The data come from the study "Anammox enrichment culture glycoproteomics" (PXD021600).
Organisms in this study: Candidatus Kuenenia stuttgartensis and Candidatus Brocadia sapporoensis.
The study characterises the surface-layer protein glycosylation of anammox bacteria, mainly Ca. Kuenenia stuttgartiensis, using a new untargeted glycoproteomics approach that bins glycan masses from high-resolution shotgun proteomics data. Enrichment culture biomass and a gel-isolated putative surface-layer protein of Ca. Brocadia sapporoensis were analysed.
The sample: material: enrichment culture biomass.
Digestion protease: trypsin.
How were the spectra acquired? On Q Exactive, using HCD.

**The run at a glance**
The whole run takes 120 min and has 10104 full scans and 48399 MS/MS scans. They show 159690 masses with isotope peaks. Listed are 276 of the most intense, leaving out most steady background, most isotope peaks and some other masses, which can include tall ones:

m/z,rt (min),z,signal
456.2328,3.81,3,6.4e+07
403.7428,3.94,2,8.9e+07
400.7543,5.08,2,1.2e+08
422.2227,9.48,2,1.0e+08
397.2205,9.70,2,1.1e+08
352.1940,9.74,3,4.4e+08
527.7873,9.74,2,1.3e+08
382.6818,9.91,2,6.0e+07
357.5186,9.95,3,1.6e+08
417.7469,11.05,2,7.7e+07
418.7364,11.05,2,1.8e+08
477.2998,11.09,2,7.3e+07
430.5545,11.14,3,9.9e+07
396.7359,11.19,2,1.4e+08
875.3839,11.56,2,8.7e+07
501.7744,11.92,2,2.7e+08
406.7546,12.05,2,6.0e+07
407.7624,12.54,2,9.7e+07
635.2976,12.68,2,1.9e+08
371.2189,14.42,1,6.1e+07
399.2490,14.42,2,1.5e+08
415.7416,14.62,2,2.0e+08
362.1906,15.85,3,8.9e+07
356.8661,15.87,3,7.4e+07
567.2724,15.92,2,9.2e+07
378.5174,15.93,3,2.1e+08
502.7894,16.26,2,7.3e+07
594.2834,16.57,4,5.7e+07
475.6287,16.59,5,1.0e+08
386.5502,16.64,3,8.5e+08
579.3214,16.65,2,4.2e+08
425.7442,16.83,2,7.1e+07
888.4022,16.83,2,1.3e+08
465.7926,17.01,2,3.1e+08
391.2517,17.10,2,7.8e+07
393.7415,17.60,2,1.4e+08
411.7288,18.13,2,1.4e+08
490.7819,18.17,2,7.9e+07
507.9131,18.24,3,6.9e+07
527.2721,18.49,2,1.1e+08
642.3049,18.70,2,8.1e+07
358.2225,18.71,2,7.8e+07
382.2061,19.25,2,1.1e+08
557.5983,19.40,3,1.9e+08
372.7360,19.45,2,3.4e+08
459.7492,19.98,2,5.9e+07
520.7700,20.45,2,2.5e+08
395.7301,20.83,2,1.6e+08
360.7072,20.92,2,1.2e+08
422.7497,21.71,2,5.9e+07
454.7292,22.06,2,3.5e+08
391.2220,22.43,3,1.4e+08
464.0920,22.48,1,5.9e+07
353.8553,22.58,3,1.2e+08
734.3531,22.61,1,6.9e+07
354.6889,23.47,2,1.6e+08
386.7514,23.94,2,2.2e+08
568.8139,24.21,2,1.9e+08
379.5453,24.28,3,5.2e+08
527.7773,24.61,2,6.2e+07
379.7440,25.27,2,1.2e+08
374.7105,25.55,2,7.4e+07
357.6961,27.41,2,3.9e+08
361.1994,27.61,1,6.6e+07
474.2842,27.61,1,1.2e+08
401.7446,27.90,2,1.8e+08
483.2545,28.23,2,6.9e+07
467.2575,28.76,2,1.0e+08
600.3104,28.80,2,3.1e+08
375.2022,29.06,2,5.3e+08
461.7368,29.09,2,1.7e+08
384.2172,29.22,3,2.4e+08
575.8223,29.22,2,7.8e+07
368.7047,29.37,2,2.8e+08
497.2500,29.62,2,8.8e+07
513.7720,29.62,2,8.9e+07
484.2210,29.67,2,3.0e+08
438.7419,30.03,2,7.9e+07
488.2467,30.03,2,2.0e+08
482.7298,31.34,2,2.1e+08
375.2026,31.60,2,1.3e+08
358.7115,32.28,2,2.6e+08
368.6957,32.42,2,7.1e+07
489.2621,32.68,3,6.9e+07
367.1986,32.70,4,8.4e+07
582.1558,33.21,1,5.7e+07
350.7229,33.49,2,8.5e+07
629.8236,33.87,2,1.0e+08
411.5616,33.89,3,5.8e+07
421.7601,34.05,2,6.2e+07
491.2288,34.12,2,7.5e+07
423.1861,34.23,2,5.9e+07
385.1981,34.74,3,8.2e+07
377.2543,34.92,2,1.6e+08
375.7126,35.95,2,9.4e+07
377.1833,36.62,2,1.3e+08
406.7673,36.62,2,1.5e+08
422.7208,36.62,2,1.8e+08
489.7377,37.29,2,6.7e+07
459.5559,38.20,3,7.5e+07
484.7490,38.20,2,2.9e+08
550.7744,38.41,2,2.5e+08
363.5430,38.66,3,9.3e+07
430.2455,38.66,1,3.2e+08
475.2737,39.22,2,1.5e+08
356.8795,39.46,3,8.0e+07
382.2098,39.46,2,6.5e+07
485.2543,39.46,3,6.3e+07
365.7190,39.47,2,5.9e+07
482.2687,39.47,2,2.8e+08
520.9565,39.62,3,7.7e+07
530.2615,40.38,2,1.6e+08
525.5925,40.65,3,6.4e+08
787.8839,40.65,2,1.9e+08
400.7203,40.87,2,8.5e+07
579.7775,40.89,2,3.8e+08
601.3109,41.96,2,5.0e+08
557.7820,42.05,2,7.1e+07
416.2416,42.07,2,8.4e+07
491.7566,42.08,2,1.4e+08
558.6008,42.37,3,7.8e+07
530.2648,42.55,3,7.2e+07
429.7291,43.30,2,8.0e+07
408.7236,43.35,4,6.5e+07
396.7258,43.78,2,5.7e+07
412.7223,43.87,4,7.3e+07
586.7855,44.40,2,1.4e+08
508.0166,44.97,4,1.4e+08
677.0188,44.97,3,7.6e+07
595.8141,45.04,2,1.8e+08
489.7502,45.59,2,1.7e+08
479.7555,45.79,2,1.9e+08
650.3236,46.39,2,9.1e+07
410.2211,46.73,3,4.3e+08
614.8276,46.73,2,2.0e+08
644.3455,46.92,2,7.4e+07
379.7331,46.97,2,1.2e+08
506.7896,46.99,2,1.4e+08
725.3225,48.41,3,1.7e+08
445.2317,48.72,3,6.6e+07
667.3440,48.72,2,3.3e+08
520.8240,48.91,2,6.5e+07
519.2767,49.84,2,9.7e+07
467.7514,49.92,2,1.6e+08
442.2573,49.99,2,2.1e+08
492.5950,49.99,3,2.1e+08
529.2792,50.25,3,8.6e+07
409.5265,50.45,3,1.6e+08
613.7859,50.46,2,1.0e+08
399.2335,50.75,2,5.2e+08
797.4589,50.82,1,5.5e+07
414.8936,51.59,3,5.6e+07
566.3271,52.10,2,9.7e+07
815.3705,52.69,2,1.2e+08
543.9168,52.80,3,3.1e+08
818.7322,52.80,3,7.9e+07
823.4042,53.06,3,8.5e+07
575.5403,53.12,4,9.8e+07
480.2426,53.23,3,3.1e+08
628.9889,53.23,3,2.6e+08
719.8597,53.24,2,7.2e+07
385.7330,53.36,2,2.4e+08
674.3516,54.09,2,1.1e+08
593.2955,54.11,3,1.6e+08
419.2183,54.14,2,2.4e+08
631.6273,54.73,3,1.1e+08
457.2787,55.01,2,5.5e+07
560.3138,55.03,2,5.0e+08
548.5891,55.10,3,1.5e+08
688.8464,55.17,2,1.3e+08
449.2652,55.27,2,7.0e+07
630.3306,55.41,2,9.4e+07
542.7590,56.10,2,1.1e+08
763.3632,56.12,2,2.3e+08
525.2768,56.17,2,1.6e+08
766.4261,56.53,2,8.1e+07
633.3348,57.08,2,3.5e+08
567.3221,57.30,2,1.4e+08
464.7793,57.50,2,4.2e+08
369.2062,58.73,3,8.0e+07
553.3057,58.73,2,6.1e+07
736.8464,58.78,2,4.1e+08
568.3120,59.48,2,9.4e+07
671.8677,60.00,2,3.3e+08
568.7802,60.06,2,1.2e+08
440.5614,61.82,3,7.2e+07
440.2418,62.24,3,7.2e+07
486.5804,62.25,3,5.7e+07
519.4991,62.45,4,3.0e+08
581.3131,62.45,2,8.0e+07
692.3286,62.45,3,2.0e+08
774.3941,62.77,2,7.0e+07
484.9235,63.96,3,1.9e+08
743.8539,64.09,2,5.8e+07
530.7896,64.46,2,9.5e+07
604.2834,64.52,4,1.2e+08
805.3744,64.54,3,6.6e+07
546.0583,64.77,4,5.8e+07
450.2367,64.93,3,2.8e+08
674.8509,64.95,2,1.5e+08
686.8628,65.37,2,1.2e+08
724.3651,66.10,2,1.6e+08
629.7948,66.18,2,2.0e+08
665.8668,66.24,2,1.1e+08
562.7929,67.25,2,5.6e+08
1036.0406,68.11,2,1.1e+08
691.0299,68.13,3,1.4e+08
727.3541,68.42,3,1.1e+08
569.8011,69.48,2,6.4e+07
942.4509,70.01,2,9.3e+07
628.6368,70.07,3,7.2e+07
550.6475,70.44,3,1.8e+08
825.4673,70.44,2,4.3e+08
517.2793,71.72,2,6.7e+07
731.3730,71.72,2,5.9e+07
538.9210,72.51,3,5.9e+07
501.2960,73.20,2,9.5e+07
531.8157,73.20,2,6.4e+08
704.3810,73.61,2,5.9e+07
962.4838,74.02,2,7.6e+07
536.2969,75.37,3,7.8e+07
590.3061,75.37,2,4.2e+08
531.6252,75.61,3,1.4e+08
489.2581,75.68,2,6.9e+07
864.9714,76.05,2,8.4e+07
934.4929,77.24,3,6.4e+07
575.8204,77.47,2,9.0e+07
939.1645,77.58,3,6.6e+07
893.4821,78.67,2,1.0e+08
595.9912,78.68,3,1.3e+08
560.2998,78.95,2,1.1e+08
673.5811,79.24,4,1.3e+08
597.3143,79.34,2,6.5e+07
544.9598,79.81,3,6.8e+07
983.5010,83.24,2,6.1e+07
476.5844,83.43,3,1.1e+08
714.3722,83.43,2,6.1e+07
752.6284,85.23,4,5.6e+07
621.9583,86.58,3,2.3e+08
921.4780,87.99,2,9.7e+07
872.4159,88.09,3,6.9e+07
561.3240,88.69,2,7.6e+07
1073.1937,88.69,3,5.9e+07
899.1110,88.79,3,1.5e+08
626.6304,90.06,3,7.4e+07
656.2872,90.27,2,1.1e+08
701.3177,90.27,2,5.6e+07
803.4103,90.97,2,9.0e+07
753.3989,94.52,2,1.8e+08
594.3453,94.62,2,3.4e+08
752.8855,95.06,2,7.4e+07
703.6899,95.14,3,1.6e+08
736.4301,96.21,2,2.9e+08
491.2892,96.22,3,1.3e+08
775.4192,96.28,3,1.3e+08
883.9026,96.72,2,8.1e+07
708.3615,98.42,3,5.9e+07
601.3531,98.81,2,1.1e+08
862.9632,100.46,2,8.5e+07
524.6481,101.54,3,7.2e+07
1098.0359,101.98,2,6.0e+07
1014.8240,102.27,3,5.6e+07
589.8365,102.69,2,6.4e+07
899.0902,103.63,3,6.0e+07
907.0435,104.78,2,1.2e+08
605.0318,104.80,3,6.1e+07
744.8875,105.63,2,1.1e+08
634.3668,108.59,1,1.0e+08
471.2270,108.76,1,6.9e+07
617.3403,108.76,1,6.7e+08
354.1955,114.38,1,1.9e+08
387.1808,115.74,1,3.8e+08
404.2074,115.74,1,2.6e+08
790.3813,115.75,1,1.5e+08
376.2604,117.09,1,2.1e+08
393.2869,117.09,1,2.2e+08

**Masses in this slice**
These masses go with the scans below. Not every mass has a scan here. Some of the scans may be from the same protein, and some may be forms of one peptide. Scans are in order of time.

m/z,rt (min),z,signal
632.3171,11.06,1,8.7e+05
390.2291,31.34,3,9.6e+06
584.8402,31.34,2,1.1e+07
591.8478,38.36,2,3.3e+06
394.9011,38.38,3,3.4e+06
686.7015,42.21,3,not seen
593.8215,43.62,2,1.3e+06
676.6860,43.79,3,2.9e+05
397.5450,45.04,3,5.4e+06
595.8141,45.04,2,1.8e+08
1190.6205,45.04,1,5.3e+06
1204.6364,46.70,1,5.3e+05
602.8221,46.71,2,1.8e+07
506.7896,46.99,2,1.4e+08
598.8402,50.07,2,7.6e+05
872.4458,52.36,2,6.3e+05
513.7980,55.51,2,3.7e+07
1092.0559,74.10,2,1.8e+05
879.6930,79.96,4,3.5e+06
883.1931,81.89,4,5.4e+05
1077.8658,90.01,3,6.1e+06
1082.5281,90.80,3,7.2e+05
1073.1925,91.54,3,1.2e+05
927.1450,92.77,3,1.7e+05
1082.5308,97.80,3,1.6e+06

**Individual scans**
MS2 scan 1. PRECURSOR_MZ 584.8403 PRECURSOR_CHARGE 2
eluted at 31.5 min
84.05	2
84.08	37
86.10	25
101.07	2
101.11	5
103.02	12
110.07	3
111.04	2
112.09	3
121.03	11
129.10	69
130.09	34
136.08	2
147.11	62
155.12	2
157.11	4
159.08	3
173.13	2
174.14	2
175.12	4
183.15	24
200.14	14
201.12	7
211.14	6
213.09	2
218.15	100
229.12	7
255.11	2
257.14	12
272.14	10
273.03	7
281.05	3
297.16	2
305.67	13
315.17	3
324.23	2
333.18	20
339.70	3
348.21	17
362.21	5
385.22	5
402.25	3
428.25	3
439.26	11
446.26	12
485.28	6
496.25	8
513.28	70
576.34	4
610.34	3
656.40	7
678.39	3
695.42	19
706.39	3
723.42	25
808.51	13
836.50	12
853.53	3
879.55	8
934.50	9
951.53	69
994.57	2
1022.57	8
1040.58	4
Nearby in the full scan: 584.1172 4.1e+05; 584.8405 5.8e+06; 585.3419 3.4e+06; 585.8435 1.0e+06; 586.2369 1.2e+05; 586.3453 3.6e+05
Fragment matches: 147.11 (y(1) +K) | 218.15 (y(2) +A) | 333.18 (y(3) +D) | 446.26 (y(4) +L) | 656.40 (y(6) +PI) | 272.14 (b(2) +RD) | 385.22 (b(3) +I) | 513.28 (b(4) +Q) | 610.34 (b(5) +P) | 305.67 (b(5)^2+) | 723.42 (b(6) +I) | 362.21 (b(6)^2+) | 836.50 (b(7) +L) | 951.53 (b(8) +D) | 1022.57 (b(9) +A) | 129.10 (y(1)-H2O) | 130.09 (y(1)-NH3) | 200.14 (y(2)-H2O) | 201.12 (y(2)-NH3) | 315.17 (y(3)-H2O) | 428.25 (y(4)-H2O) | 994.57 (y(9)-H2O) | 255.11 (b(2)-NH3) | 496.25 (b(4)-NH3) | 297.16 (b(5)-NH3^2+) | 706.39 (b(6)-NH3) | 934.50 (b(8)-NH3) | 485.28 (a(4)) | 695.42 (a(6)) | 808.51 (a(7)) | 183.15 (PI-CO internal) | 211.14 (PI internal) | 229.12 (DI internal) | 324.23 (PIL internal) | 439.26 (PILD internal) | 84.05 (imm Q-NH3) | 84.08 (imm K-NH3) | 86.10 (imm L/I) | 101.07 (imm Q) | 101.11 (imm K) | 112.09 (imm R-NH3)
Putative IDs:
1. RDIQPILDAK, 0.50
2. RDLQPIIDAK, 0.50

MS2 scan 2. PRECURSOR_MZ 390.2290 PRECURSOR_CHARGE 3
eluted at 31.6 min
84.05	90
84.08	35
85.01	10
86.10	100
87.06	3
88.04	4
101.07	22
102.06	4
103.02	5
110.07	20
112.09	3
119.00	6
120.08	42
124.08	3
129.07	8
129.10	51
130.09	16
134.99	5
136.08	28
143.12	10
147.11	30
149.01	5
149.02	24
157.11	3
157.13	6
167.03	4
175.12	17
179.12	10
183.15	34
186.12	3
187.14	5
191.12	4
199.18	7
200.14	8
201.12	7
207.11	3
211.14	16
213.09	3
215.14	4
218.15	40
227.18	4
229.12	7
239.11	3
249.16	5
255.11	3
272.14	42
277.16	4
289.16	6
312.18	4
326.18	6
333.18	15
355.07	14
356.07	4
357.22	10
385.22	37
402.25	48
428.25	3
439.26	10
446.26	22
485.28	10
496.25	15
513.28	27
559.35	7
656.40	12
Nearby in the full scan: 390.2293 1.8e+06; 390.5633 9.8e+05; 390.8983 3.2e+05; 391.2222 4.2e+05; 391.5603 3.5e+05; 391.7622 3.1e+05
Fragment matches: 147.11 (y(1) +K) | 218.15 (y(2) +A) | 333.18 (y(3) +D) | 446.26 (y(4) +L) | 559.35 (y(5) +I) | 656.40 (y(6) +P) | 272.14 (b(2) +RD) | 385.22 (b(3) +I) | 513.28 (b(4) +Q) | 129.10 (y(1)-H2O) | 130.09 (y(1)-NH3) | 200.14 (y(2)-H2O) | 201.12 (y(2)-NH3) | 428.25 (y(4)-H2O) | 255.11 (b(2)-NH3) | 496.25 (b(4)-NH3) | 357.22 (a(3)) | 485.28 (a(4)) | 439.26 (PILD internal) | 84.05 (imm Q-NH3) | 84.08 (imm K-NH3) | 86.10 (imm L/I) | 88.04 (imm D) | 101.07 (imm Q) | 112.09 (imm R-NH3)
Putative IDs:
1. RDIQPILDAK, 0.50
2. RDLQPIIDAK, 0.50

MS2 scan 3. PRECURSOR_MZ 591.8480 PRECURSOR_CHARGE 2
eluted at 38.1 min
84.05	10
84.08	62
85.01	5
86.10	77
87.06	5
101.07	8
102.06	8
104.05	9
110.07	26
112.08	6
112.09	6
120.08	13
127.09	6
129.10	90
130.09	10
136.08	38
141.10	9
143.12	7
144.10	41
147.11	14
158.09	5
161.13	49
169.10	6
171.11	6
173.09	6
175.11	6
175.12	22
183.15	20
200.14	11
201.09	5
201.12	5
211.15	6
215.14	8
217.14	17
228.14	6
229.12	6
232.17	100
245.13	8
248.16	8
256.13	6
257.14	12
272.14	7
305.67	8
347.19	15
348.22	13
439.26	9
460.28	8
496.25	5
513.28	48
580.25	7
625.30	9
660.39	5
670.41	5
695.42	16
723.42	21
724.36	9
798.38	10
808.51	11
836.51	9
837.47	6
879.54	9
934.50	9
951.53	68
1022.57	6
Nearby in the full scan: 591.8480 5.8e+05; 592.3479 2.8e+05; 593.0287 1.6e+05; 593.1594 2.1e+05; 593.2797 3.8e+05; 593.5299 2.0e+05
Fragment matches: none
Putative IDs: no reliable match

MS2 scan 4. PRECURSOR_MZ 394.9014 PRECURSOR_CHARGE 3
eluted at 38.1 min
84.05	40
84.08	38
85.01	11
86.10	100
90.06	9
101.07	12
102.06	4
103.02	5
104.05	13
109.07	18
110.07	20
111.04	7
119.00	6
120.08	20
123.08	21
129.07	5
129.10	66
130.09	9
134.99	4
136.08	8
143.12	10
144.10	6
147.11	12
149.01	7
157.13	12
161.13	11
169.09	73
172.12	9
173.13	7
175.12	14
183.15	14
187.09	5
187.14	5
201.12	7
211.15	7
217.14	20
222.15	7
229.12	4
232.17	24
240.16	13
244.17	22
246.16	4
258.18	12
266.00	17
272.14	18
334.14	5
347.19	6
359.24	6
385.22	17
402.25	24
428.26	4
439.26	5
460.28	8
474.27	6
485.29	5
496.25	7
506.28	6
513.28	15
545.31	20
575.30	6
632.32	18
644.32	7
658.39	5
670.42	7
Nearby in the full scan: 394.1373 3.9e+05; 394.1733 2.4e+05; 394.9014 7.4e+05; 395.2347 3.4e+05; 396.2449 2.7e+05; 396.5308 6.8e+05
Fragment matches: none
Putative IDs: no peptide assigned

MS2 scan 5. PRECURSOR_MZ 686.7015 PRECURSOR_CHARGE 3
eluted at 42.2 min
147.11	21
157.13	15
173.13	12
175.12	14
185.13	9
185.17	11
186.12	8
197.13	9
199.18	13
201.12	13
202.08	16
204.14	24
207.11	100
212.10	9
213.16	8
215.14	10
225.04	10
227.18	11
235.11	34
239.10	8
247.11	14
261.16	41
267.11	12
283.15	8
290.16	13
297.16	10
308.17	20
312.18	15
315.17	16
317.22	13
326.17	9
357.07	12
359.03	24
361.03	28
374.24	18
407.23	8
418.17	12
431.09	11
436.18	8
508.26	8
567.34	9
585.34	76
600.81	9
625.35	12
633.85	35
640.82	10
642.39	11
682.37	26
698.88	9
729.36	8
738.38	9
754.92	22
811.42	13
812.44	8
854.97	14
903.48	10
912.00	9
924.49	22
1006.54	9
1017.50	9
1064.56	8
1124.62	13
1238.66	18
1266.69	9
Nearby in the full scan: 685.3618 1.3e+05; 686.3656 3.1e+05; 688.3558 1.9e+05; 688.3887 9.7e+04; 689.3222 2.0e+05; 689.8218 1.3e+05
Fragment matches: 147.11 (y(1) +K) | 204.14 (y(2) +G) | 261.16 (y(3) +G) | 374.24 (y(4) +I) | 585.34 (y(6) +PN) | 1266.69 (y(12)) | 633.85 (y(12)^2+) | 754.92 (y(14)^2+ +LE) | 854.97 (y(16)^2+ +SL) | 912.00 (y(17)^2+ +N) | 235.11 (b(2) +AY) | 436.18 (b(4) +NS) | 186.12 (y(2)-H2O) | 903.48 (y(17)-NH3^2+) | 418.17 (b(4)-H2O) | 207.11 (a(2)) | 173.13 (SL-CO internal) | 199.18 (LL-CO internal) | 201.12 (SL internal) | 202.08 (NS internal) | 212.10 (PN internal) | 227.18 (LL internal) | 297.16 (NSL-H2O internal) | 315.17 (NSL internal) | 567.34 (PQRGK internal) | 682.37 (PQRGKD internal)
Putative IDs:
1. AYNSLLEPQRGKDPNIGGK isolated at M+1, 0.99

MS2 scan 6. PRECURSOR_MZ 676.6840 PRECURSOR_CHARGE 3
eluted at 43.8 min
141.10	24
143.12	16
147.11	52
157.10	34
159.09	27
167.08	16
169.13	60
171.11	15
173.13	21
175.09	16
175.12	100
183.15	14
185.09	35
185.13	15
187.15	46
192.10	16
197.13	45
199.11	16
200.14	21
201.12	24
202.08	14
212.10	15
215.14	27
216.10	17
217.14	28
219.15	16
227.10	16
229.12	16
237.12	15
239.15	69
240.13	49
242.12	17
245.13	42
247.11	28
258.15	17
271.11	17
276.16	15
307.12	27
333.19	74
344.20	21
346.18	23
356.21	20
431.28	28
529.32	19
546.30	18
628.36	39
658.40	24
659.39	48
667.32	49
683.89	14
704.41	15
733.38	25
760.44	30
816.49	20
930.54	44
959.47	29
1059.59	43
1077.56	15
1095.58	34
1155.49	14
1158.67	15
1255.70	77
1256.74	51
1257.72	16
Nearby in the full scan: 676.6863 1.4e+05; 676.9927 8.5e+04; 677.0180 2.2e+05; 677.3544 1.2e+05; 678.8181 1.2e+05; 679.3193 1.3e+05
Fragment matches: 175.12 (y(1) +R) | 431.28 (y(3) +KQ) | 546.30 (y(4) +D) | 659.39 (y(5) +L) | 760.44 (y(6) +T) | 930.54 (y(8) +GL) | 1059.59 (y(9) +E) | 1158.67 (y(10) +V) | 1255.70 (y(11) +P) | 628.36 (y(11)^2+) | 212.10 (b(3) +GGP) | 683.89 (y(12)-NH3^2+) | 242.12 (GPS internal)
Putative IDs:
1. GGPSGTTSQPVEGLTLDKQR, 0.99

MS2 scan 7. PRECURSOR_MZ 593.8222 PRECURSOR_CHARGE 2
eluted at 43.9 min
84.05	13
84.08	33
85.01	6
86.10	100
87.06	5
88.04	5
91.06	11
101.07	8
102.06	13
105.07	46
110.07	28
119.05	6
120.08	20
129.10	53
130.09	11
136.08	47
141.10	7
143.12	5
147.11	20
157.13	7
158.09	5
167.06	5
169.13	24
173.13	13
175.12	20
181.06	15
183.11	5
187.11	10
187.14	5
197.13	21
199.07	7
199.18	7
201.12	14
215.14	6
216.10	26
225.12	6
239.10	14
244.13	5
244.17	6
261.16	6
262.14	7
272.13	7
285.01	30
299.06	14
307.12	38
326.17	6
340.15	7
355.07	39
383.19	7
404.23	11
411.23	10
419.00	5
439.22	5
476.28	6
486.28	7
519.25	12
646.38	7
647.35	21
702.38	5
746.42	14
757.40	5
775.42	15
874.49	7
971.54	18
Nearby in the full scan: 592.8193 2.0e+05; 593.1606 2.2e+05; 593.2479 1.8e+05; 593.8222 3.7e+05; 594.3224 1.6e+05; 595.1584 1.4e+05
Fragment matches: 147.11 (y(1) +K) | 262.14 (y(2) +D) | 476.28 (y(4) +TL) | 646.38 (y(6) +GL) | 775.42 (y(7) +E) | 874.49 (y(8) +V) | 971.54 (y(9) +P) | 486.28 (y(9)^2+) | 216.10 (b(2) +SQ) | 129.10 (y(1)-H2O) | 130.09 (y(1)-NH3) | 244.13 (y(2)-H2O) | 199.07 (b(2)-NH3) | 326.17 (PVE internal) | 383.19 (PVEG internal) | 84.05 (imm E-H2O) | 84.08 (imm K-NH3) | 86.10 (imm L/I) | 88.04 (imm D) | 101.07 (imm Q) | 102.06 (imm E)
Putative IDs:
1. SQPVEGLTLDK, 0.99

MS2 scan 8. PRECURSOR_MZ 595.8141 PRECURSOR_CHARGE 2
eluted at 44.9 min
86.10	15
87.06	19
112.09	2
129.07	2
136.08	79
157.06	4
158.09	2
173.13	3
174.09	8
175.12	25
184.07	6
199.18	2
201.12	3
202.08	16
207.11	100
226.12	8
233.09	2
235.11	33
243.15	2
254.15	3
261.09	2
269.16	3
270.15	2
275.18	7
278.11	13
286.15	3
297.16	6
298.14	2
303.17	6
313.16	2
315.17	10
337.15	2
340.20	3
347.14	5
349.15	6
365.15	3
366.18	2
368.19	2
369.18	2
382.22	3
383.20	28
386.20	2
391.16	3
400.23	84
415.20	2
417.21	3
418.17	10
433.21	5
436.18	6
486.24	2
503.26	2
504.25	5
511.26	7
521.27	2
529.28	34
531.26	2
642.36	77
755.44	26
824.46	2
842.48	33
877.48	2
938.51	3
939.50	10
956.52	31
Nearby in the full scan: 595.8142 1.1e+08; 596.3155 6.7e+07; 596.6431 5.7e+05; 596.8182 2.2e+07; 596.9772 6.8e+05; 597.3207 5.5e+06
Fragment matches: 175.12 (y(1) +R) | 400.23 (y(3) +PQ) | 529.28 (y(4) +E) | 642.36 (y(5) +L) | 755.44 (y(6) +L) | 842.48 (y(7) +S) | 956.52 (y(8) +N) | 235.11 (b(2) +AY) | 349.15 (b(3) +N) | 436.18 (b(4) +S) | 158.09 (y(1)-NH3) | 286.15 (y(2)-NH3) | 382.22 (y(3)-H2O) | 383.20 (y(3)-NH3) | 511.26 (y(4)-H2O) | 824.46 (y(7)-H2O) | 938.51 (y(8)-H2O) | 939.50 (y(8)-NH3) | 418.17 (b(4)-H2O) | 207.11 (a(2)) | 173.13 (SL-CO internal) | 174.09 (NS-CO internal) | 184.07 (NS-H2O internal) | 201.12 (SL internal) | 202.08 (NS internal) | 226.12 (PQ internal) | 278.11 (YN internal) | 297.16 (NSL-H2O internal) | 315.17 (NSL internal) | 347.14 (YNS-H2O internal) | 365.15 (YNS internal) | 86.10 (imm L/I) | 87.06 (imm N) | 112.09 (imm R-NH3) | 136.08 (imm Y)
Putative IDs:
1. AYNSLLEPQR, 0.99

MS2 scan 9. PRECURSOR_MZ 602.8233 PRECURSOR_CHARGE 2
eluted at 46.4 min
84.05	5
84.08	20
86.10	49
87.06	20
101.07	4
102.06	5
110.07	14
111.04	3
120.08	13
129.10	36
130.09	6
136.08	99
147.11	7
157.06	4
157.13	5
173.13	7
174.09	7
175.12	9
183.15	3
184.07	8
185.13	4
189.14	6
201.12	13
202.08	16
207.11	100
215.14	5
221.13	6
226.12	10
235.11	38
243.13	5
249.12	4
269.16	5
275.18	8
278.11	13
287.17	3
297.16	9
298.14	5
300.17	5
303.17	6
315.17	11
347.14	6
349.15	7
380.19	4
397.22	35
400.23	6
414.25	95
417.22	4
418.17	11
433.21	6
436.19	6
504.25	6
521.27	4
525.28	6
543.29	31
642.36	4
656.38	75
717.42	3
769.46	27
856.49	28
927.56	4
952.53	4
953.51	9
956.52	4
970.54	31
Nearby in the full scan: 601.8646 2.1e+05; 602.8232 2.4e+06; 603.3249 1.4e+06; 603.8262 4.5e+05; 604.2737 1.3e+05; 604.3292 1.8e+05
Compared with scan 8, this peptide measures about 14.02 Da heavier. Shared peaks include scan 8's b(2), b(3) and b(4). Moved by the same mass: that scan's y(1) to 189.14, y(3) to 414.25, y(4) to 543.29, y(5) to 656.38, y(6) to 769.46.
Fragment matches: 189.14 (y(1) +R[+14.0157]) | 414.25 (y(3) +PQ) | 543.29 (y(4) +E) | 656.38 (y(5) +L) | 769.46 (y(6) +L) | 856.49 (y(7) +S) | 970.54 (y(8) +N) | 235.11 (b(2) +AY) | 349.15 (b(3) +N) | 436.19 (b(4) +S) | 300.17 (y(2)-NH3) | 397.22 (y(3)-NH3) | 525.28 (y(4)-H2O) | 952.53 (y(8)-H2O) | 953.51 (y(8)-NH3) | 418.17 (b(4)-H2O) | 207.11 (a(2)) | 173.13 (SL-CO internal) | 174.09 (NS-CO internal) | 184.07 (NS-H2O internal) | 201.12 (SL internal) | 202.08 (NS internal) | 215.14 (LE-CO internal) | 226.12 (PQ internal) | 243.13 (LE internal) | 278.11 (YN internal) | 297.16 (NSL-H2O internal) | 315.17 (NSL internal) | 84.05 (imm E-H2O) | 86.10 (imm L/I) | 87.06 (imm N) | 101.07 (imm Q) | 102.06 (imm E) | 136.08 (imm Y)
Putative IDs:
1. AYNSLLEPQR[+14.0157], 0.85
2. another sequence or form, 0.15

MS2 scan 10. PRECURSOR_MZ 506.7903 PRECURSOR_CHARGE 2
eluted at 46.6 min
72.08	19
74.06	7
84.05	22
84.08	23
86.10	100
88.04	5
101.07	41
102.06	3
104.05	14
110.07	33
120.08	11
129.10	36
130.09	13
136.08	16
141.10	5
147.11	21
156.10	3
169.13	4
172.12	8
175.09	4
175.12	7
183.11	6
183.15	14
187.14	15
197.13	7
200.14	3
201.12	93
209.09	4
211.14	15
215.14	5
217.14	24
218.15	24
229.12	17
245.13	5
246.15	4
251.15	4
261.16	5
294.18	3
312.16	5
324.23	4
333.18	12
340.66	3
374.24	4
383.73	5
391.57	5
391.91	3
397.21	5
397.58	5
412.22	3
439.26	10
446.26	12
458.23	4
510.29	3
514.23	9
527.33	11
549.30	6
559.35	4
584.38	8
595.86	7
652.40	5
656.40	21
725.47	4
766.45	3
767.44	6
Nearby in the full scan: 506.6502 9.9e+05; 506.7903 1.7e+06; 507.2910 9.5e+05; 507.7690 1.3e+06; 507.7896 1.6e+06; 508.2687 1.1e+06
Fragment matches: 147.11 (y(1) +K) | 218.15 (y(2) +A) | 333.18 (y(3) +D) | 446.26 (y(4) +L) | 559.35 (y(5) +I) | 656.40 (y(6) +P) | 229.12 (b(2) +DI) | 129.10 (y(1)-H2O) | 130.09 (y(1)-NH3) | 200.14 (y(2)-H2O) | 766.45 (y(7)-H2O) | 767.44 (y(7)-NH3) | 383.73 (y(7)-H2O^2+) | 549.30 (b(5)-H2O) | 88.04 (a(1)) | 201.12 (a(2)) | 183.15 (PI-CO internal) | 211.14 (PI internal) | 324.23 (PIL internal) | 439.26 (PILD internal) | 510.29 (PILDA internal) | 84.05 (imm Q-NH3) | 84.08 (imm K-NH3) | 86.10 (imm L/I) | 101.07 (imm Q)
Putative IDs:
1. DIQPILDAK, 0.50
2. DLQPIIDAK, 0.50

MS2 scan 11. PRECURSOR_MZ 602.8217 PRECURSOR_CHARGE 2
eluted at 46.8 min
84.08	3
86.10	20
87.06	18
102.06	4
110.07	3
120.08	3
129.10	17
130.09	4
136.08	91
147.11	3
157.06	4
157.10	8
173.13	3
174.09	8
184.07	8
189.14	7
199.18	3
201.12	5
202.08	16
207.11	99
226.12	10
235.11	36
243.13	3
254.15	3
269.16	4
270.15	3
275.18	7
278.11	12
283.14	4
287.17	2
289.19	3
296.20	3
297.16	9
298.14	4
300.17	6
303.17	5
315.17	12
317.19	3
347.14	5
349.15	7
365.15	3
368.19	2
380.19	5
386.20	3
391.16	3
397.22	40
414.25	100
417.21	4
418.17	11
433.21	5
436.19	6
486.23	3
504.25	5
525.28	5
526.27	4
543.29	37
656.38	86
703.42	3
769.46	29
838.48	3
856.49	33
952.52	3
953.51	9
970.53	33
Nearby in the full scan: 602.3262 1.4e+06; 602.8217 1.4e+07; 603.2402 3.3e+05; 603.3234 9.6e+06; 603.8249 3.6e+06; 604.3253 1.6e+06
The same precursor as scan 9 and at about the same time. The peaks in common include scan 9's b(4), y(1), y(3), y(4), y(5), y(6), y(7) and y(8).
Fragment matches: 189.14 (y(1) +R[+14.0157]) | 317.19 (y(2) +Q) | 414.25 (y(3) +P) | 543.29 (y(4) +E) | 656.38 (y(5) +L) | 769.46 (y(6) +L) | 856.49 (y(7) +S) | 970.53 (y(8) +N) | 235.11 (b(2) +AY) | 349.15 (b(3) +N) | 436.19 (b(4) +S) | 300.17 (y(2)-NH3) | 397.22 (y(3)-NH3) | 525.28 (y(4)-H2O) | 838.48 (y(7)-H2O) | 952.52 (y(8)-H2O) | 953.51 (y(8)-NH3) | 418.17 (b(4)-H2O) | 207.11 (a(2)) | 173.13 (SL-CO internal) | 174.09 (NS-CO internal) | 184.07 (NS-H2O internal) | 201.12 (SL internal) | 202.08 (NS internal) | 226.12 (PQ internal) | 243.13 (LE internal) | 278.11 (YN internal) | 297.16 (NSL-H2O internal) | 315.17 (NSL internal) | 347.14 (YNS-H2O internal) | 365.15 (YNS internal) | 86.10 (imm L/I) | 87.06 (imm N) | 102.06 (imm E) | 136.08 (imm Y)
Putative IDs:
1. AYNSLLEPQR[+14.0157], 0.90

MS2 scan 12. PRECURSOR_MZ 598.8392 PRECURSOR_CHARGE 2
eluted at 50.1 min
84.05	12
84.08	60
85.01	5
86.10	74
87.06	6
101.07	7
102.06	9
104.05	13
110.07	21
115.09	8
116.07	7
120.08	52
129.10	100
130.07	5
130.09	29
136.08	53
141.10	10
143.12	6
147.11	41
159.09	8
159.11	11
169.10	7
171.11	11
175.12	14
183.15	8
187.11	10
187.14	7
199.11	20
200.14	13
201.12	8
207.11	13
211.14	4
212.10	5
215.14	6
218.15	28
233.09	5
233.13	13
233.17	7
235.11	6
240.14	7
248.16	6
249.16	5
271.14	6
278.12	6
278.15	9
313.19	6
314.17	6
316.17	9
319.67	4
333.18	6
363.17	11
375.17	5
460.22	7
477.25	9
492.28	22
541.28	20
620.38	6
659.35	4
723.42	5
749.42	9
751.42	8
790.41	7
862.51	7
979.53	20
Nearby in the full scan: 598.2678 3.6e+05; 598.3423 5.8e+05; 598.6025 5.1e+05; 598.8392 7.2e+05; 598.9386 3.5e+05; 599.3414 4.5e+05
Fragment matches: 147.11 (y(1) +K) | 218.15 (y(2) +A) | 333.18 (y(3) +D) | 541.28 (b(4)) | 319.67 (b(5)^2+ +P) | 751.42 (b(6) +I) | 979.53 (b(8) +LD) | 129.10 (y(1)-H2O) | 130.09 (y(1)-NH3) | 200.14 (y(2)-H2O) | 201.12 (y(2)-NH3) | 723.42 (a(6)) | 84.05 (imm Q-NH3) | 84.08 (imm K-NH3) | 86.10 (imm L/I) | 101.07 (imm Q)
Putative IDs:
1. [+27.9949]-RDIQPILDAK, 0.40
2. [+27.9949]-RDLQPIIDAK, 0.40
3. another sequence or form, 0.20

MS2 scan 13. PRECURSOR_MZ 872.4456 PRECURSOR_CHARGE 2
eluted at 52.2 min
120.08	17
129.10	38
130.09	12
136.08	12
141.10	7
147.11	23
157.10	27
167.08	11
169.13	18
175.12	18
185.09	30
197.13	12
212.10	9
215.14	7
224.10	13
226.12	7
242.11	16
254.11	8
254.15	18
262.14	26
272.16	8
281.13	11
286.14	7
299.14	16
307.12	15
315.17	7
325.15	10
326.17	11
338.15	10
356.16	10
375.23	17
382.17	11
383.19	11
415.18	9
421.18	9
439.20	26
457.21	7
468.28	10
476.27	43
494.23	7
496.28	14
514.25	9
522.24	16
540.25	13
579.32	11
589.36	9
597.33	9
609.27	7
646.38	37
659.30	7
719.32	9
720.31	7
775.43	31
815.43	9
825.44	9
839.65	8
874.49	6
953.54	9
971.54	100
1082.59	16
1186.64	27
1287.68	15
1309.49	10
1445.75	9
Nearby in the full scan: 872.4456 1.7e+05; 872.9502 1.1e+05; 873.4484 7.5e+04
Against scan 6, the neutral mass is about 284.15 Da lighter. The peaks in common include scan 6's b(3). Moved by the same mass: scan 6's y(4) to 262.14 (y(2) here), y(8) to 646.38 (y(6) here), y(9) to 775.43 (y(7) here), y(11) to 971.54 (y(9) here).
Fragment matches: 147.11 (y(1) +K) | 262.14 (y(2) +D) | 375.23 (y(3) +L) | 476.27 (y(4) +T) | 589.36 (y(5) +L) | 646.38 (y(6) +G) | 775.43 (y(7) +E) | 874.49 (y(8) +V) | 971.54 (y(9) +P) | 1186.64 (y(11) +SQ) | 1287.68 (y(12) +T) | 1445.75 (y(14) +GT) | 815.43 (y(16)^2+ +PS) | 212.10 (b(3) +GGP) | 299.14 (b(4) +S) | 356.16 (b(5) +G) | 457.21 (b(6) +T) | 129.10 (y(1)-H2O) | 130.09 (y(1)-NH3) | 953.54 (y(9)-H2O) | 1082.59 (y(10)-NH3) | 281.13 (b(4)-H2O) | 338.15 (b(5)-H2O) | 439.20 (b(6)-H2O) | 540.25 (b(7)-H2O) | 157.10 (PS-CO internal) | 167.08 (PS-H2O internal) | 169.13 (PV-CO internal) | 185.09 (PS internal) | 197.13 (PV internal) | 215.14 (LT internal) | 224.10 (GPS-H2O internal) | 226.12 (QP internal) | 242.11 (GPS internal) | 254.15 (GLT-H2O internal) | 272.16 (GLT internal) | 286.14 (VEG internal) | 326.17 (PVE internal) | 383.19 (PVEG internal) | 496.28 (PVEGL internal) | 597.33 (PVEGLT internal)
Putative IDs:
1. GGPSGTTSQPVEGLTLDK, 0.99

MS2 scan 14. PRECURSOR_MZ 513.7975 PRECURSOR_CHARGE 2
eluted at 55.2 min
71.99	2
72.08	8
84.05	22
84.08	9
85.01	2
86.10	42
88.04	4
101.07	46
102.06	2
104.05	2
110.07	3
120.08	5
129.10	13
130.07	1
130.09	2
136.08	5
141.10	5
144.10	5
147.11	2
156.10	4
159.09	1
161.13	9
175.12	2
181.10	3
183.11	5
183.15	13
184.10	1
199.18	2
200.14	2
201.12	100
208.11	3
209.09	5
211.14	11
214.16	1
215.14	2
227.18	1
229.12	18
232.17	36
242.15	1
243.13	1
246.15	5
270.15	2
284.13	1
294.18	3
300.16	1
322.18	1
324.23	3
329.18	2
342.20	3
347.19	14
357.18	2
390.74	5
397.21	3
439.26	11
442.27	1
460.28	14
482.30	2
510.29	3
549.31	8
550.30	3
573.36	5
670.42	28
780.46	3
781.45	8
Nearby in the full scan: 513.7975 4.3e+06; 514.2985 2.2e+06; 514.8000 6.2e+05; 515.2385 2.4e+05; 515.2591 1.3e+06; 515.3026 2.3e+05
Fragment matches: none
Putative IDs: unassigned

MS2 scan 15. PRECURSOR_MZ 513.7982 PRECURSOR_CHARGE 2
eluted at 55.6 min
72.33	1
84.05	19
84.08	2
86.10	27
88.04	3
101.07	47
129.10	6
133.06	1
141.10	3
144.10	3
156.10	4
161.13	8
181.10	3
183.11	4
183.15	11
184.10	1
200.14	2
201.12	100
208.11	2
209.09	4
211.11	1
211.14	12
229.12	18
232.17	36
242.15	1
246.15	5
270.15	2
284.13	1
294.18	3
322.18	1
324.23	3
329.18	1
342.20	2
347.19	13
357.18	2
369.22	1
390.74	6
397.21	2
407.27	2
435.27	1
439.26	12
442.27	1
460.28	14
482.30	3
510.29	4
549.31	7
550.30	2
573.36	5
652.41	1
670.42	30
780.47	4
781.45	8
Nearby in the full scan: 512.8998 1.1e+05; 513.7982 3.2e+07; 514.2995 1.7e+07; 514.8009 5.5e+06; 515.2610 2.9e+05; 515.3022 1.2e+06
Fragment matches: none
Putative IDs: unassigned

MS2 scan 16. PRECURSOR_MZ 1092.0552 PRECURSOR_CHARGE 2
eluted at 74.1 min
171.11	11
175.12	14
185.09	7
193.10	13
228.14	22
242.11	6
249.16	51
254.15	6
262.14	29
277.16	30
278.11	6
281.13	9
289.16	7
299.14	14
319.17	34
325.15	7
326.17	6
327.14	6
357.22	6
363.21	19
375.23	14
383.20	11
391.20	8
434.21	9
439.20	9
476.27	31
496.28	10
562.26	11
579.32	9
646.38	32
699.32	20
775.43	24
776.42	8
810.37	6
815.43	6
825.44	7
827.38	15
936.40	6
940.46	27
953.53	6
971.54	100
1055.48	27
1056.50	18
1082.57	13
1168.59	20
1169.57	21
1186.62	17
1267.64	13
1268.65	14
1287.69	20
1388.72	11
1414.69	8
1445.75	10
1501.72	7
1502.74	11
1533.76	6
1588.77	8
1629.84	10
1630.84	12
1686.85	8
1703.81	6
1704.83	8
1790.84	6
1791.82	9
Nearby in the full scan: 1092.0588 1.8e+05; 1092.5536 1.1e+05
Relative to scan 13, this peptide measures about 439.22 Da heavier. Recurring here: scan 13's y(4), y(6), y(7), y(9), y(11), y(12), y(14) and y(16)^2+.
Fragment matches: 262.14 (y(2) +DK) | 375.23 (y(3) +L) | 476.27 (y(4) +T) | 646.38 (y(6) +GL) | 775.43 (y(7) +E) | 971.54 (y(9) +PV) | 1186.62 (y(11) +SQ) | 1287.69 (y(12) +T) | 1388.72 (y(13) +T) | 1445.75 (y(14) +G) | 1629.84 (y(16) +PS) | 815.43 (y(16)^2+) | 1686.85 (y(17) +G) | 277.16 (b(2) +IY) | 357.22 (y(3)-H2O) | 953.53 (y(9)-H2O) | 1082.57 (y(10)-NH3) | 249.16 (a(2)) | 171.11 (GL internal) | 185.09 (PS internal) | 242.11 (GPS internal) | 278.11 (YGG internal) | 299.14 (GGPS internal) | 326.17 (PVE internal) | 327.14 (YY internal) | 383.20 (PVEG internal) | 496.28 (PVEGL internal) | 1630.84 (y(16) M+1)
Putative IDs:
1. IYYGGPSGTTSQPVEGLTLDK, 0.99

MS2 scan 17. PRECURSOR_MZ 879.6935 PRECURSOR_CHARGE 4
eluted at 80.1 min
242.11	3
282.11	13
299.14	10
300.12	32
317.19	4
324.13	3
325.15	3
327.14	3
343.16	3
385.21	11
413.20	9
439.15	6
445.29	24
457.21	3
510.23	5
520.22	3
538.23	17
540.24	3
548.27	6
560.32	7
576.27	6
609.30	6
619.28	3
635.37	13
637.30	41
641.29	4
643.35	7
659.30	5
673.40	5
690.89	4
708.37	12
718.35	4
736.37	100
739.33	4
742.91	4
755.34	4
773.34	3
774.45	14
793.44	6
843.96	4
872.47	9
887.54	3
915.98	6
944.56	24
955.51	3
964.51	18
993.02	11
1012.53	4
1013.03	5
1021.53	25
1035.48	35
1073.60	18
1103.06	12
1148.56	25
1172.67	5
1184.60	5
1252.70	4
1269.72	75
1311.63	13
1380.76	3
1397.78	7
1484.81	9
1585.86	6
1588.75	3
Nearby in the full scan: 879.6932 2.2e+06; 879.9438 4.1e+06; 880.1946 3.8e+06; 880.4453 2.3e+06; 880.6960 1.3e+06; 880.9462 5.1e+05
Fragment matches: 317.19 (y(2) +QR[+14.0157]) | 445.29 (y(3) +K) | 560.32 (y(4) +D) | 673.40 (y(5) +L) | 774.45 (y(6) +T) | 887.54 (y(7) +L) | 944.56 (y(8) +G) | 1073.60 (y(9) +E) | 1172.67 (y(10) +V) | 1269.72 (y(11) +P) | 635.37 (y(11)^2+) | 1397.78 (y(12) +Q) | 1484.81 (y(13) +S) | 742.91 (y(13)^2+) | 1585.86 (y(14) +T) | 793.44 (y(14)^2+) | 843.96 (y(15)^2+ +T) | 872.47 (y(16)^2+ +G) | 915.98 (y(17)^2+ +S) | 964.51 (y(18)^2+ +P) | 643.35 (y(18)^3+) | 993.02 (y(19)^2+ +G) | 1021.53 (y(20)^2+ +G) | 1103.06 (y(21)^2+ +Y) | 1184.60 (y(22)^2+ +Y) | 324.13 (b(3) +HGE) | 538.23 (b(5) +DV) | 637.30 (b(6) +V) | 736.37 (b(7) +V) | 1035.48 (b(10) +PSD) | 1148.56 (b(11) +I) | 1311.63 (b(12) +Y) | 1588.75 (b(15) +YGG) | 1252.70 (y(11)-NH3) | 1380.76 (y(12)-NH3) | 690.89 (y(12)-NH3^2+) | 955.51 (y(18)-H2O^2+) | 1012.53 (y(20)-H2O^2+) | 1013.03 (y(20)-NH3^2+) | 520.22 (b(5)-H2O) | 619.28 (b(6)-H2O) | 718.35 (b(7)-H2O) | 510.23 (a(5)) | 609.30 (a(6)) | 708.37 (a(7)) | 242.11 (GPS internal) | 282.11 (PSD-H2O internal) | 299.14 (YY-CO internal) | 300.12 (PSD internal) | 327.14 (YY internal) | 343.16 (PSGT internal) | 413.20 (PSDI internal) | 576.27 (PSDIY internal) | 739.33 (PSDIYY internal)
Putative IDs:
1. HGEDVVVPSDIYYGGPSGTTSQPVEGLTLDKQR[+14.0157], 0.70
2. HGEDVVVPSDIYYGGPSGTTSQPVEGLTLDK[+14.0157]QR, 0.15
3. another sequence or form, 0.15

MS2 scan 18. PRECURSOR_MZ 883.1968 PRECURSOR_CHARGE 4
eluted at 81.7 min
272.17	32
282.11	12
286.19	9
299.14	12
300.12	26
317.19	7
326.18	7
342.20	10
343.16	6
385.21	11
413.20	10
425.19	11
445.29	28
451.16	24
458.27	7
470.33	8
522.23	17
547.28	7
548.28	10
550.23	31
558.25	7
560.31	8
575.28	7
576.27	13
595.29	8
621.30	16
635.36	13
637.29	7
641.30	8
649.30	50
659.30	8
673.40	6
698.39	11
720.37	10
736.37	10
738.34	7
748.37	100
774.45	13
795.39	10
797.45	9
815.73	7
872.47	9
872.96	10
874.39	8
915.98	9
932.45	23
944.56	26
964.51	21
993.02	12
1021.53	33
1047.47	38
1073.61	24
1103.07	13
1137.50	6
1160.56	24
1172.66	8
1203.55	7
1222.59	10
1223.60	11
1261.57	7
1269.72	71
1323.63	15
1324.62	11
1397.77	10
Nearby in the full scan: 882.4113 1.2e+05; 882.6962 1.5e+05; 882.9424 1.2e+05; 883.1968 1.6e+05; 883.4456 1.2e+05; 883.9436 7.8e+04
Fragment matches: none
Putative IDs: unknown

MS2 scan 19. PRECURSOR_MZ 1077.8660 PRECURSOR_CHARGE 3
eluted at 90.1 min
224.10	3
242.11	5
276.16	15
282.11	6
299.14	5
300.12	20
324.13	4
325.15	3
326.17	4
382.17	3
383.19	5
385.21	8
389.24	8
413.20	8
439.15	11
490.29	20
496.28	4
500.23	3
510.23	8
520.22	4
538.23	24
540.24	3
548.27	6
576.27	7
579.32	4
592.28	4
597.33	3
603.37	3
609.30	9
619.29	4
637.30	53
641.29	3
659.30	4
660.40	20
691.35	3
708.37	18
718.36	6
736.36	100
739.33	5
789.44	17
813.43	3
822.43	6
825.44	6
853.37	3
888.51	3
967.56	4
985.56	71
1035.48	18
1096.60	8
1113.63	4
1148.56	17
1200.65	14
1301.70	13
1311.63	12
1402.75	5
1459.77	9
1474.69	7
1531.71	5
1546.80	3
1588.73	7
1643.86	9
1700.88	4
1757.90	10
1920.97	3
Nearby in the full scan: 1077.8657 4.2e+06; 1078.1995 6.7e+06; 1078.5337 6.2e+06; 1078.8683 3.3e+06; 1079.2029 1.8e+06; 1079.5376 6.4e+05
Fragment matches: none
Putative IDs: no peptide assigned

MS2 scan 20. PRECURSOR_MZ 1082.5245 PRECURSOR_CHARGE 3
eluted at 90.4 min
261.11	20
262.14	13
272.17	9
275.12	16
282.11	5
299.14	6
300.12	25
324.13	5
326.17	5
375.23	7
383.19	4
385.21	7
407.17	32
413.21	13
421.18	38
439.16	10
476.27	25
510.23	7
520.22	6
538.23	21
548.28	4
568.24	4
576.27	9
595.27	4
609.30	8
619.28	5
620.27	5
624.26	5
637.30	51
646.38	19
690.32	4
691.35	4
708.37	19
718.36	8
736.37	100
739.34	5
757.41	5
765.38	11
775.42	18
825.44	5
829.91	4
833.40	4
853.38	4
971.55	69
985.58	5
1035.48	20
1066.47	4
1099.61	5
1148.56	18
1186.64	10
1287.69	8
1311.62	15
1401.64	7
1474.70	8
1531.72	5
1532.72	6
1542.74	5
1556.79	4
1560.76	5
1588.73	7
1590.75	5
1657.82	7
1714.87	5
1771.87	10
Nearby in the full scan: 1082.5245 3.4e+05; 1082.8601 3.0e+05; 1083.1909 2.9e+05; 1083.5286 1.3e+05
Against scan 16, the neutral mass is about 1062.46 Da heavier. The peaks in common include that scan's y(2), y(3), y(4), y(6), y(7), y(9), y(11) and y(12).
Fragment matches: 262.14 (y(2) +DK) | 375.23 (y(3) +L) | 476.27 (y(4) +T) | 646.38 (y(6) +GL) | 775.42 (y(7) +E) | 971.55 (y(9) +PV) | 1099.61 (y(10) +Q) | 1186.64 (y(11) +S) | 1287.69 (y(12) +T) | 1560.76 (y(15) +S[+27.9949]GT) | 1657.82 (y(16) +P) | 1714.87 (y(17) +G) | 1771.87 (y(18) +G) | 324.13 (b(3) +HGE) | 439.16 (b(4) +D) | 538.23 (b(5) +V) | 637.30 (b(6) +V) | 736.37 (b(7) +V) | 1035.48 (b(10) +PSD) | 1148.56 (b(11) +I) | 1311.62 (b(12) +Y) | 1474.70 (b(13) +Y) | 1531.72 (b(14) +G) | 1588.73 (b(15) +G) | 757.41 (y(7)-H2O) | 520.22 (b(5)-H2O) | 619.28 (b(6)-H2O) | 718.36 (b(7)-H2O) | 510.23 (a(5)) | 609.30 (a(6)) | 708.37 (a(7)) | 282.11 (PSD-H2O internal) | 300.12 (PSD internal) | 326.17 (PVE internal) | 383.19 (PVEG internal) | 413.21 (PSDI internal) | 576.27 (PSDIY internal) | 739.34 (PSDIYY internal) | 1532.72 (b(14) M+1)
Putative IDs:
1. HGEDVVVPSDIYYGGPS[+27.9949]GTTSQPVEGLTLDK, 0.60
2. HGEDVVVPSDIYYGGPSGT[+27.9949]TSQPVEGLTLDK, 0.30
3. another sequence or form, 0.10

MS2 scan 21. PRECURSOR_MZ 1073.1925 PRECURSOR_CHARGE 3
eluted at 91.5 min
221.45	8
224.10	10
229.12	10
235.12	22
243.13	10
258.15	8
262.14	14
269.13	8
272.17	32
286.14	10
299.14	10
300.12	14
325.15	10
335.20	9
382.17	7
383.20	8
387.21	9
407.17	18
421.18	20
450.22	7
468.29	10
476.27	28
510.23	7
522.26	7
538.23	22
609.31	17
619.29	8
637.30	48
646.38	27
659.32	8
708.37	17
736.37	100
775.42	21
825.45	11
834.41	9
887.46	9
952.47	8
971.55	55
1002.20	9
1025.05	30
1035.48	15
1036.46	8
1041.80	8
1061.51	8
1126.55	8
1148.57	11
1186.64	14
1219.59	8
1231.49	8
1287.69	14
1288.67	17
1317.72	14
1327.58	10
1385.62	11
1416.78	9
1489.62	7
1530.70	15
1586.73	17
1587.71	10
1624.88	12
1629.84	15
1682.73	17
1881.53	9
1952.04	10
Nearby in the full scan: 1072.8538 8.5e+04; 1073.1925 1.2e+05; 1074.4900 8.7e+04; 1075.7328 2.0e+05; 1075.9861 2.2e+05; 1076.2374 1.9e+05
Compared with scan 16, the neutral mass is about 1034.46 Da heavier. The peaks in common include scan 16's y(2), y(4), y(6), y(7), y(9), y(11), y(12) and y(16).
Fragment matches: 262.14 (y(2) +DK) | 476.27 (y(4) +TL) | 646.38 (y(6) +GL) | 775.42 (y(7) +E) | 971.55 (y(9) +PV) | 1186.64 (y(11) +SQ) | 1287.69 (y(12) +T) | 1629.84 (y(16)) | 538.23 (b(5)) | 637.30 (b(6) +V) | 736.37 (b(7) +V) | 1035.48 (b(10) +PSD) | 1148.57 (b(11) +I) | 619.29 (b(6)-H2O) | 510.23 (a(5)) | 609.31 (a(6)) | 708.37 (a(7)) | 229.12 (DI internal) | 286.14 (VEG internal) | 300.12 (PSD internal) | 383.20 (PVEG internal)
Putative IDs:
1. HGEDVVVPSDIYYGGPSGTTSQPVEGLTLDK, 0.90

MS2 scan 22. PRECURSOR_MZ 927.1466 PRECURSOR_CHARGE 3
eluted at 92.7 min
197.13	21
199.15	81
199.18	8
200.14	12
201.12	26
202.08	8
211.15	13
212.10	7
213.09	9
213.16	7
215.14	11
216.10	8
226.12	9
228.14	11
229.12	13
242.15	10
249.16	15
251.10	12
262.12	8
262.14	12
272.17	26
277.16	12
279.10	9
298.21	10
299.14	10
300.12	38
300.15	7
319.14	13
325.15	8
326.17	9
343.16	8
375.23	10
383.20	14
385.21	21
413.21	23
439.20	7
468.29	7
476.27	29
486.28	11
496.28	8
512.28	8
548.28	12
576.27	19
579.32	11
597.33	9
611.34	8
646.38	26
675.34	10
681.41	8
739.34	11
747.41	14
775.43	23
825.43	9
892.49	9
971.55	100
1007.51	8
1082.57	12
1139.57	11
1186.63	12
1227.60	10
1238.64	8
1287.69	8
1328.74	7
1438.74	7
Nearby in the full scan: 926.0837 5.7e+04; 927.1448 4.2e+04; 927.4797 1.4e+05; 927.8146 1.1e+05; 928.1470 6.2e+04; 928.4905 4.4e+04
Compared with scan 21, the neutral mass is about 438.14 Da lighter. Shared peaks include that scan's y(2), y(4), y(6), y(7), y(9), y(11) and y(12).
Fragment matches: 262.14 (y(2) +DK) | 375.23 (y(3) +L) | 476.27 (y(4) +T) | 646.38 (y(6) +GL) | 775.43 (y(7) +E) | 971.55 (y(9) +PV) | 486.28 (y(9)^2+) | 1186.63 (y(11) +SQ) | 1287.69 (y(12) +T) | 199.15 (b(2) +VV) | 298.21 (b(3) +V) | 597.33 (b(6) +PSD) | 1082.57 (y(10)-NH3) | 579.32 (b(6)-H2O) | 212.10 (GGP internal) | 299.14 (GGPS internal) | 300.12 (PSD internal) | 326.17 (PVE internal) | 343.16 (PSGT internal) | 383.20 (PVEG internal) | 413.21 (PSDI internal) | 496.28 (PVEGL internal) | 576.27 (PSDIY internal)
Putative IDs:
1. VVVPSDIYYGGPSGTTSQPVEGLTLDK, 0.90

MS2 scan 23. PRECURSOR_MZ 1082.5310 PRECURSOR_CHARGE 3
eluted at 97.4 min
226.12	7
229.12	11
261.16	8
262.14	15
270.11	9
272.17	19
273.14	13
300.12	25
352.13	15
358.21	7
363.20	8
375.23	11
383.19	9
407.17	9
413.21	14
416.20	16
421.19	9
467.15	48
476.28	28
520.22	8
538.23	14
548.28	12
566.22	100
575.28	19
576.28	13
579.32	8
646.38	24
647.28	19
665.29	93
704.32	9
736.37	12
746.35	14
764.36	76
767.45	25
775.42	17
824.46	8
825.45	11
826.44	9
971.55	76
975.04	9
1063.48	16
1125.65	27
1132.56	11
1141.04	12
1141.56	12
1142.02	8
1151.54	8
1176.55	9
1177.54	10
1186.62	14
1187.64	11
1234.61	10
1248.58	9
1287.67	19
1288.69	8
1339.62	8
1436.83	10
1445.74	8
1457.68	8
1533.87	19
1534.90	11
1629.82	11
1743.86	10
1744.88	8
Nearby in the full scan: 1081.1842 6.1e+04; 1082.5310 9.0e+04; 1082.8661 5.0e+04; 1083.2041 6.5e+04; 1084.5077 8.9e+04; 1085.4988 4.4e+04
Against scan 21, this peptide measures about 28.02 Da heavier. Shared peaks include scan 21's y(2), y(4), y(6), y(7), y(9), y(11), y(12) and y(16). Shifted by that mass: that scan's b(10) to 1063.48.
Fragment matches: 262.14 (y(2) +DK) | 375.23 (y(3) +L) | 476.28 (y(4) +T) | 646.38 (y(6) +GL) | 775.42 (y(7) +E) | 971.55 (y(9) +PV) | 1186.62 (y(11) +SQ) | 1287.67 (y(12) +T) | 1445.74 (y(14) +GT) | 1629.82 (y(16) +PS) | 1743.86 (y(18) +GG) | 352.13 (b(3) +[+27.9949]-HGE) | 467.15 (b(4) +D) | 566.22 (b(5) +V) | 665.29 (b(6) +V) | 764.36 (b(7) +V) | 1063.48 (b(10) +PSD) | 1176.55 (b(11) +I) | 1339.62 (b(12) +Y) | 1141.04 (y(22)-NH3^2+) | 647.28 (b(6)-H2O) | 746.35 (b(7)-H2O) | 1177.54 (b(23)-H2O^2+) | 736.37 (a(7)) | 226.12 (QP internal) | 229.12 (DI internal) | 300.12 (PSD internal) | 383.19 (PVEG internal) | 413.21 (PSDI internal)
Putative IDs:
1. [+27.9949]-HGEDVVVPSDIYYGGPSGTTSQPVEGLTLDK, 0.90

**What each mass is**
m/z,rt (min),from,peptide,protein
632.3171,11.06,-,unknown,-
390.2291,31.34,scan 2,RDIQPILDAK (I or L uncertain),kuste2861
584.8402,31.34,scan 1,RDIQPILDAK (I or L uncertain),kuste2861
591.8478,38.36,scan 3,unknown,-
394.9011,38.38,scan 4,unknown,-
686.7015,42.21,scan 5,AYNSLLEPQRGKDPNIGGK isolated at M+1,kuste2861
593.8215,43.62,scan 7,SQPVEGLTLDK,kuste2861
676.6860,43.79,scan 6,GGPSGTTSQPVEGLTLDKQR,kuste2861
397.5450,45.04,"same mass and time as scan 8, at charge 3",AYNSLLEPQR,kuste2861
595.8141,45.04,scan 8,AYNSLLEPQR,kuste2861
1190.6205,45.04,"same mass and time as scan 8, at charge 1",AYNSLLEPQR,kuste2861
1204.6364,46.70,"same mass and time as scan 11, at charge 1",AYNSLLEPQR[+14.0157],kuste2861
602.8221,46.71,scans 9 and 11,AYNSLLEPQR[+14.0157],kuste2861
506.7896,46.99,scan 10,DIQPILDAK (I or L uncertain),kuste2861
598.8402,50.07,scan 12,[+27.9949]-RDIQPILDAK (only a guess),"kuste2861, if the peptide is right"
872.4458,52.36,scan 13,GGPSGTTSQPVEGLTLDK,kuste2861
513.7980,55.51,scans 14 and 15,unknown,-
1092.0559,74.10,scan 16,IYYGGPSGTTSQPVEGLTLDK,kuste2861
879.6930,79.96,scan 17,HGEDVVVPSDIYYGGPSGTTSQPVEGLTLDKQR[+14.0157] (site uncertain),kuste2861
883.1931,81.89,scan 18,unknown,-
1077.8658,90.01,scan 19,unknown,-
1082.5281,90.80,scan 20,HGEDVVVPSDIYYGGPS[+27.9949]GTTSQPVEGLTLDK (site uncertain),kuste2861
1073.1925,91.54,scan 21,HGEDVVVPSDIYYGGPSGTTSQPVEGLTLDK,kuste2861
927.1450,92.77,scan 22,VVVPSDIYYGGPSGTTSQPVEGLTLDK,kuste2861
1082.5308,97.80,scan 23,[+27.9949]-HGEDVVVPSDIYYGGPSGTTSQPVEGLTLDK,kuste2861

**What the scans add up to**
- Scans 1, 2, 5, 6, 7, 8, 9, 10, 11, 13, 16, 17, 20, 21, 22 and 23: 11 peptides of Hydrazine synthase subunit alpha (kuste2861, Q1Q0T2, Kuenenia stuttgartiensis). These scans cover residues 637-669, 675-684 and 715-733 of its 809 residues. Scan 12 may belong here too.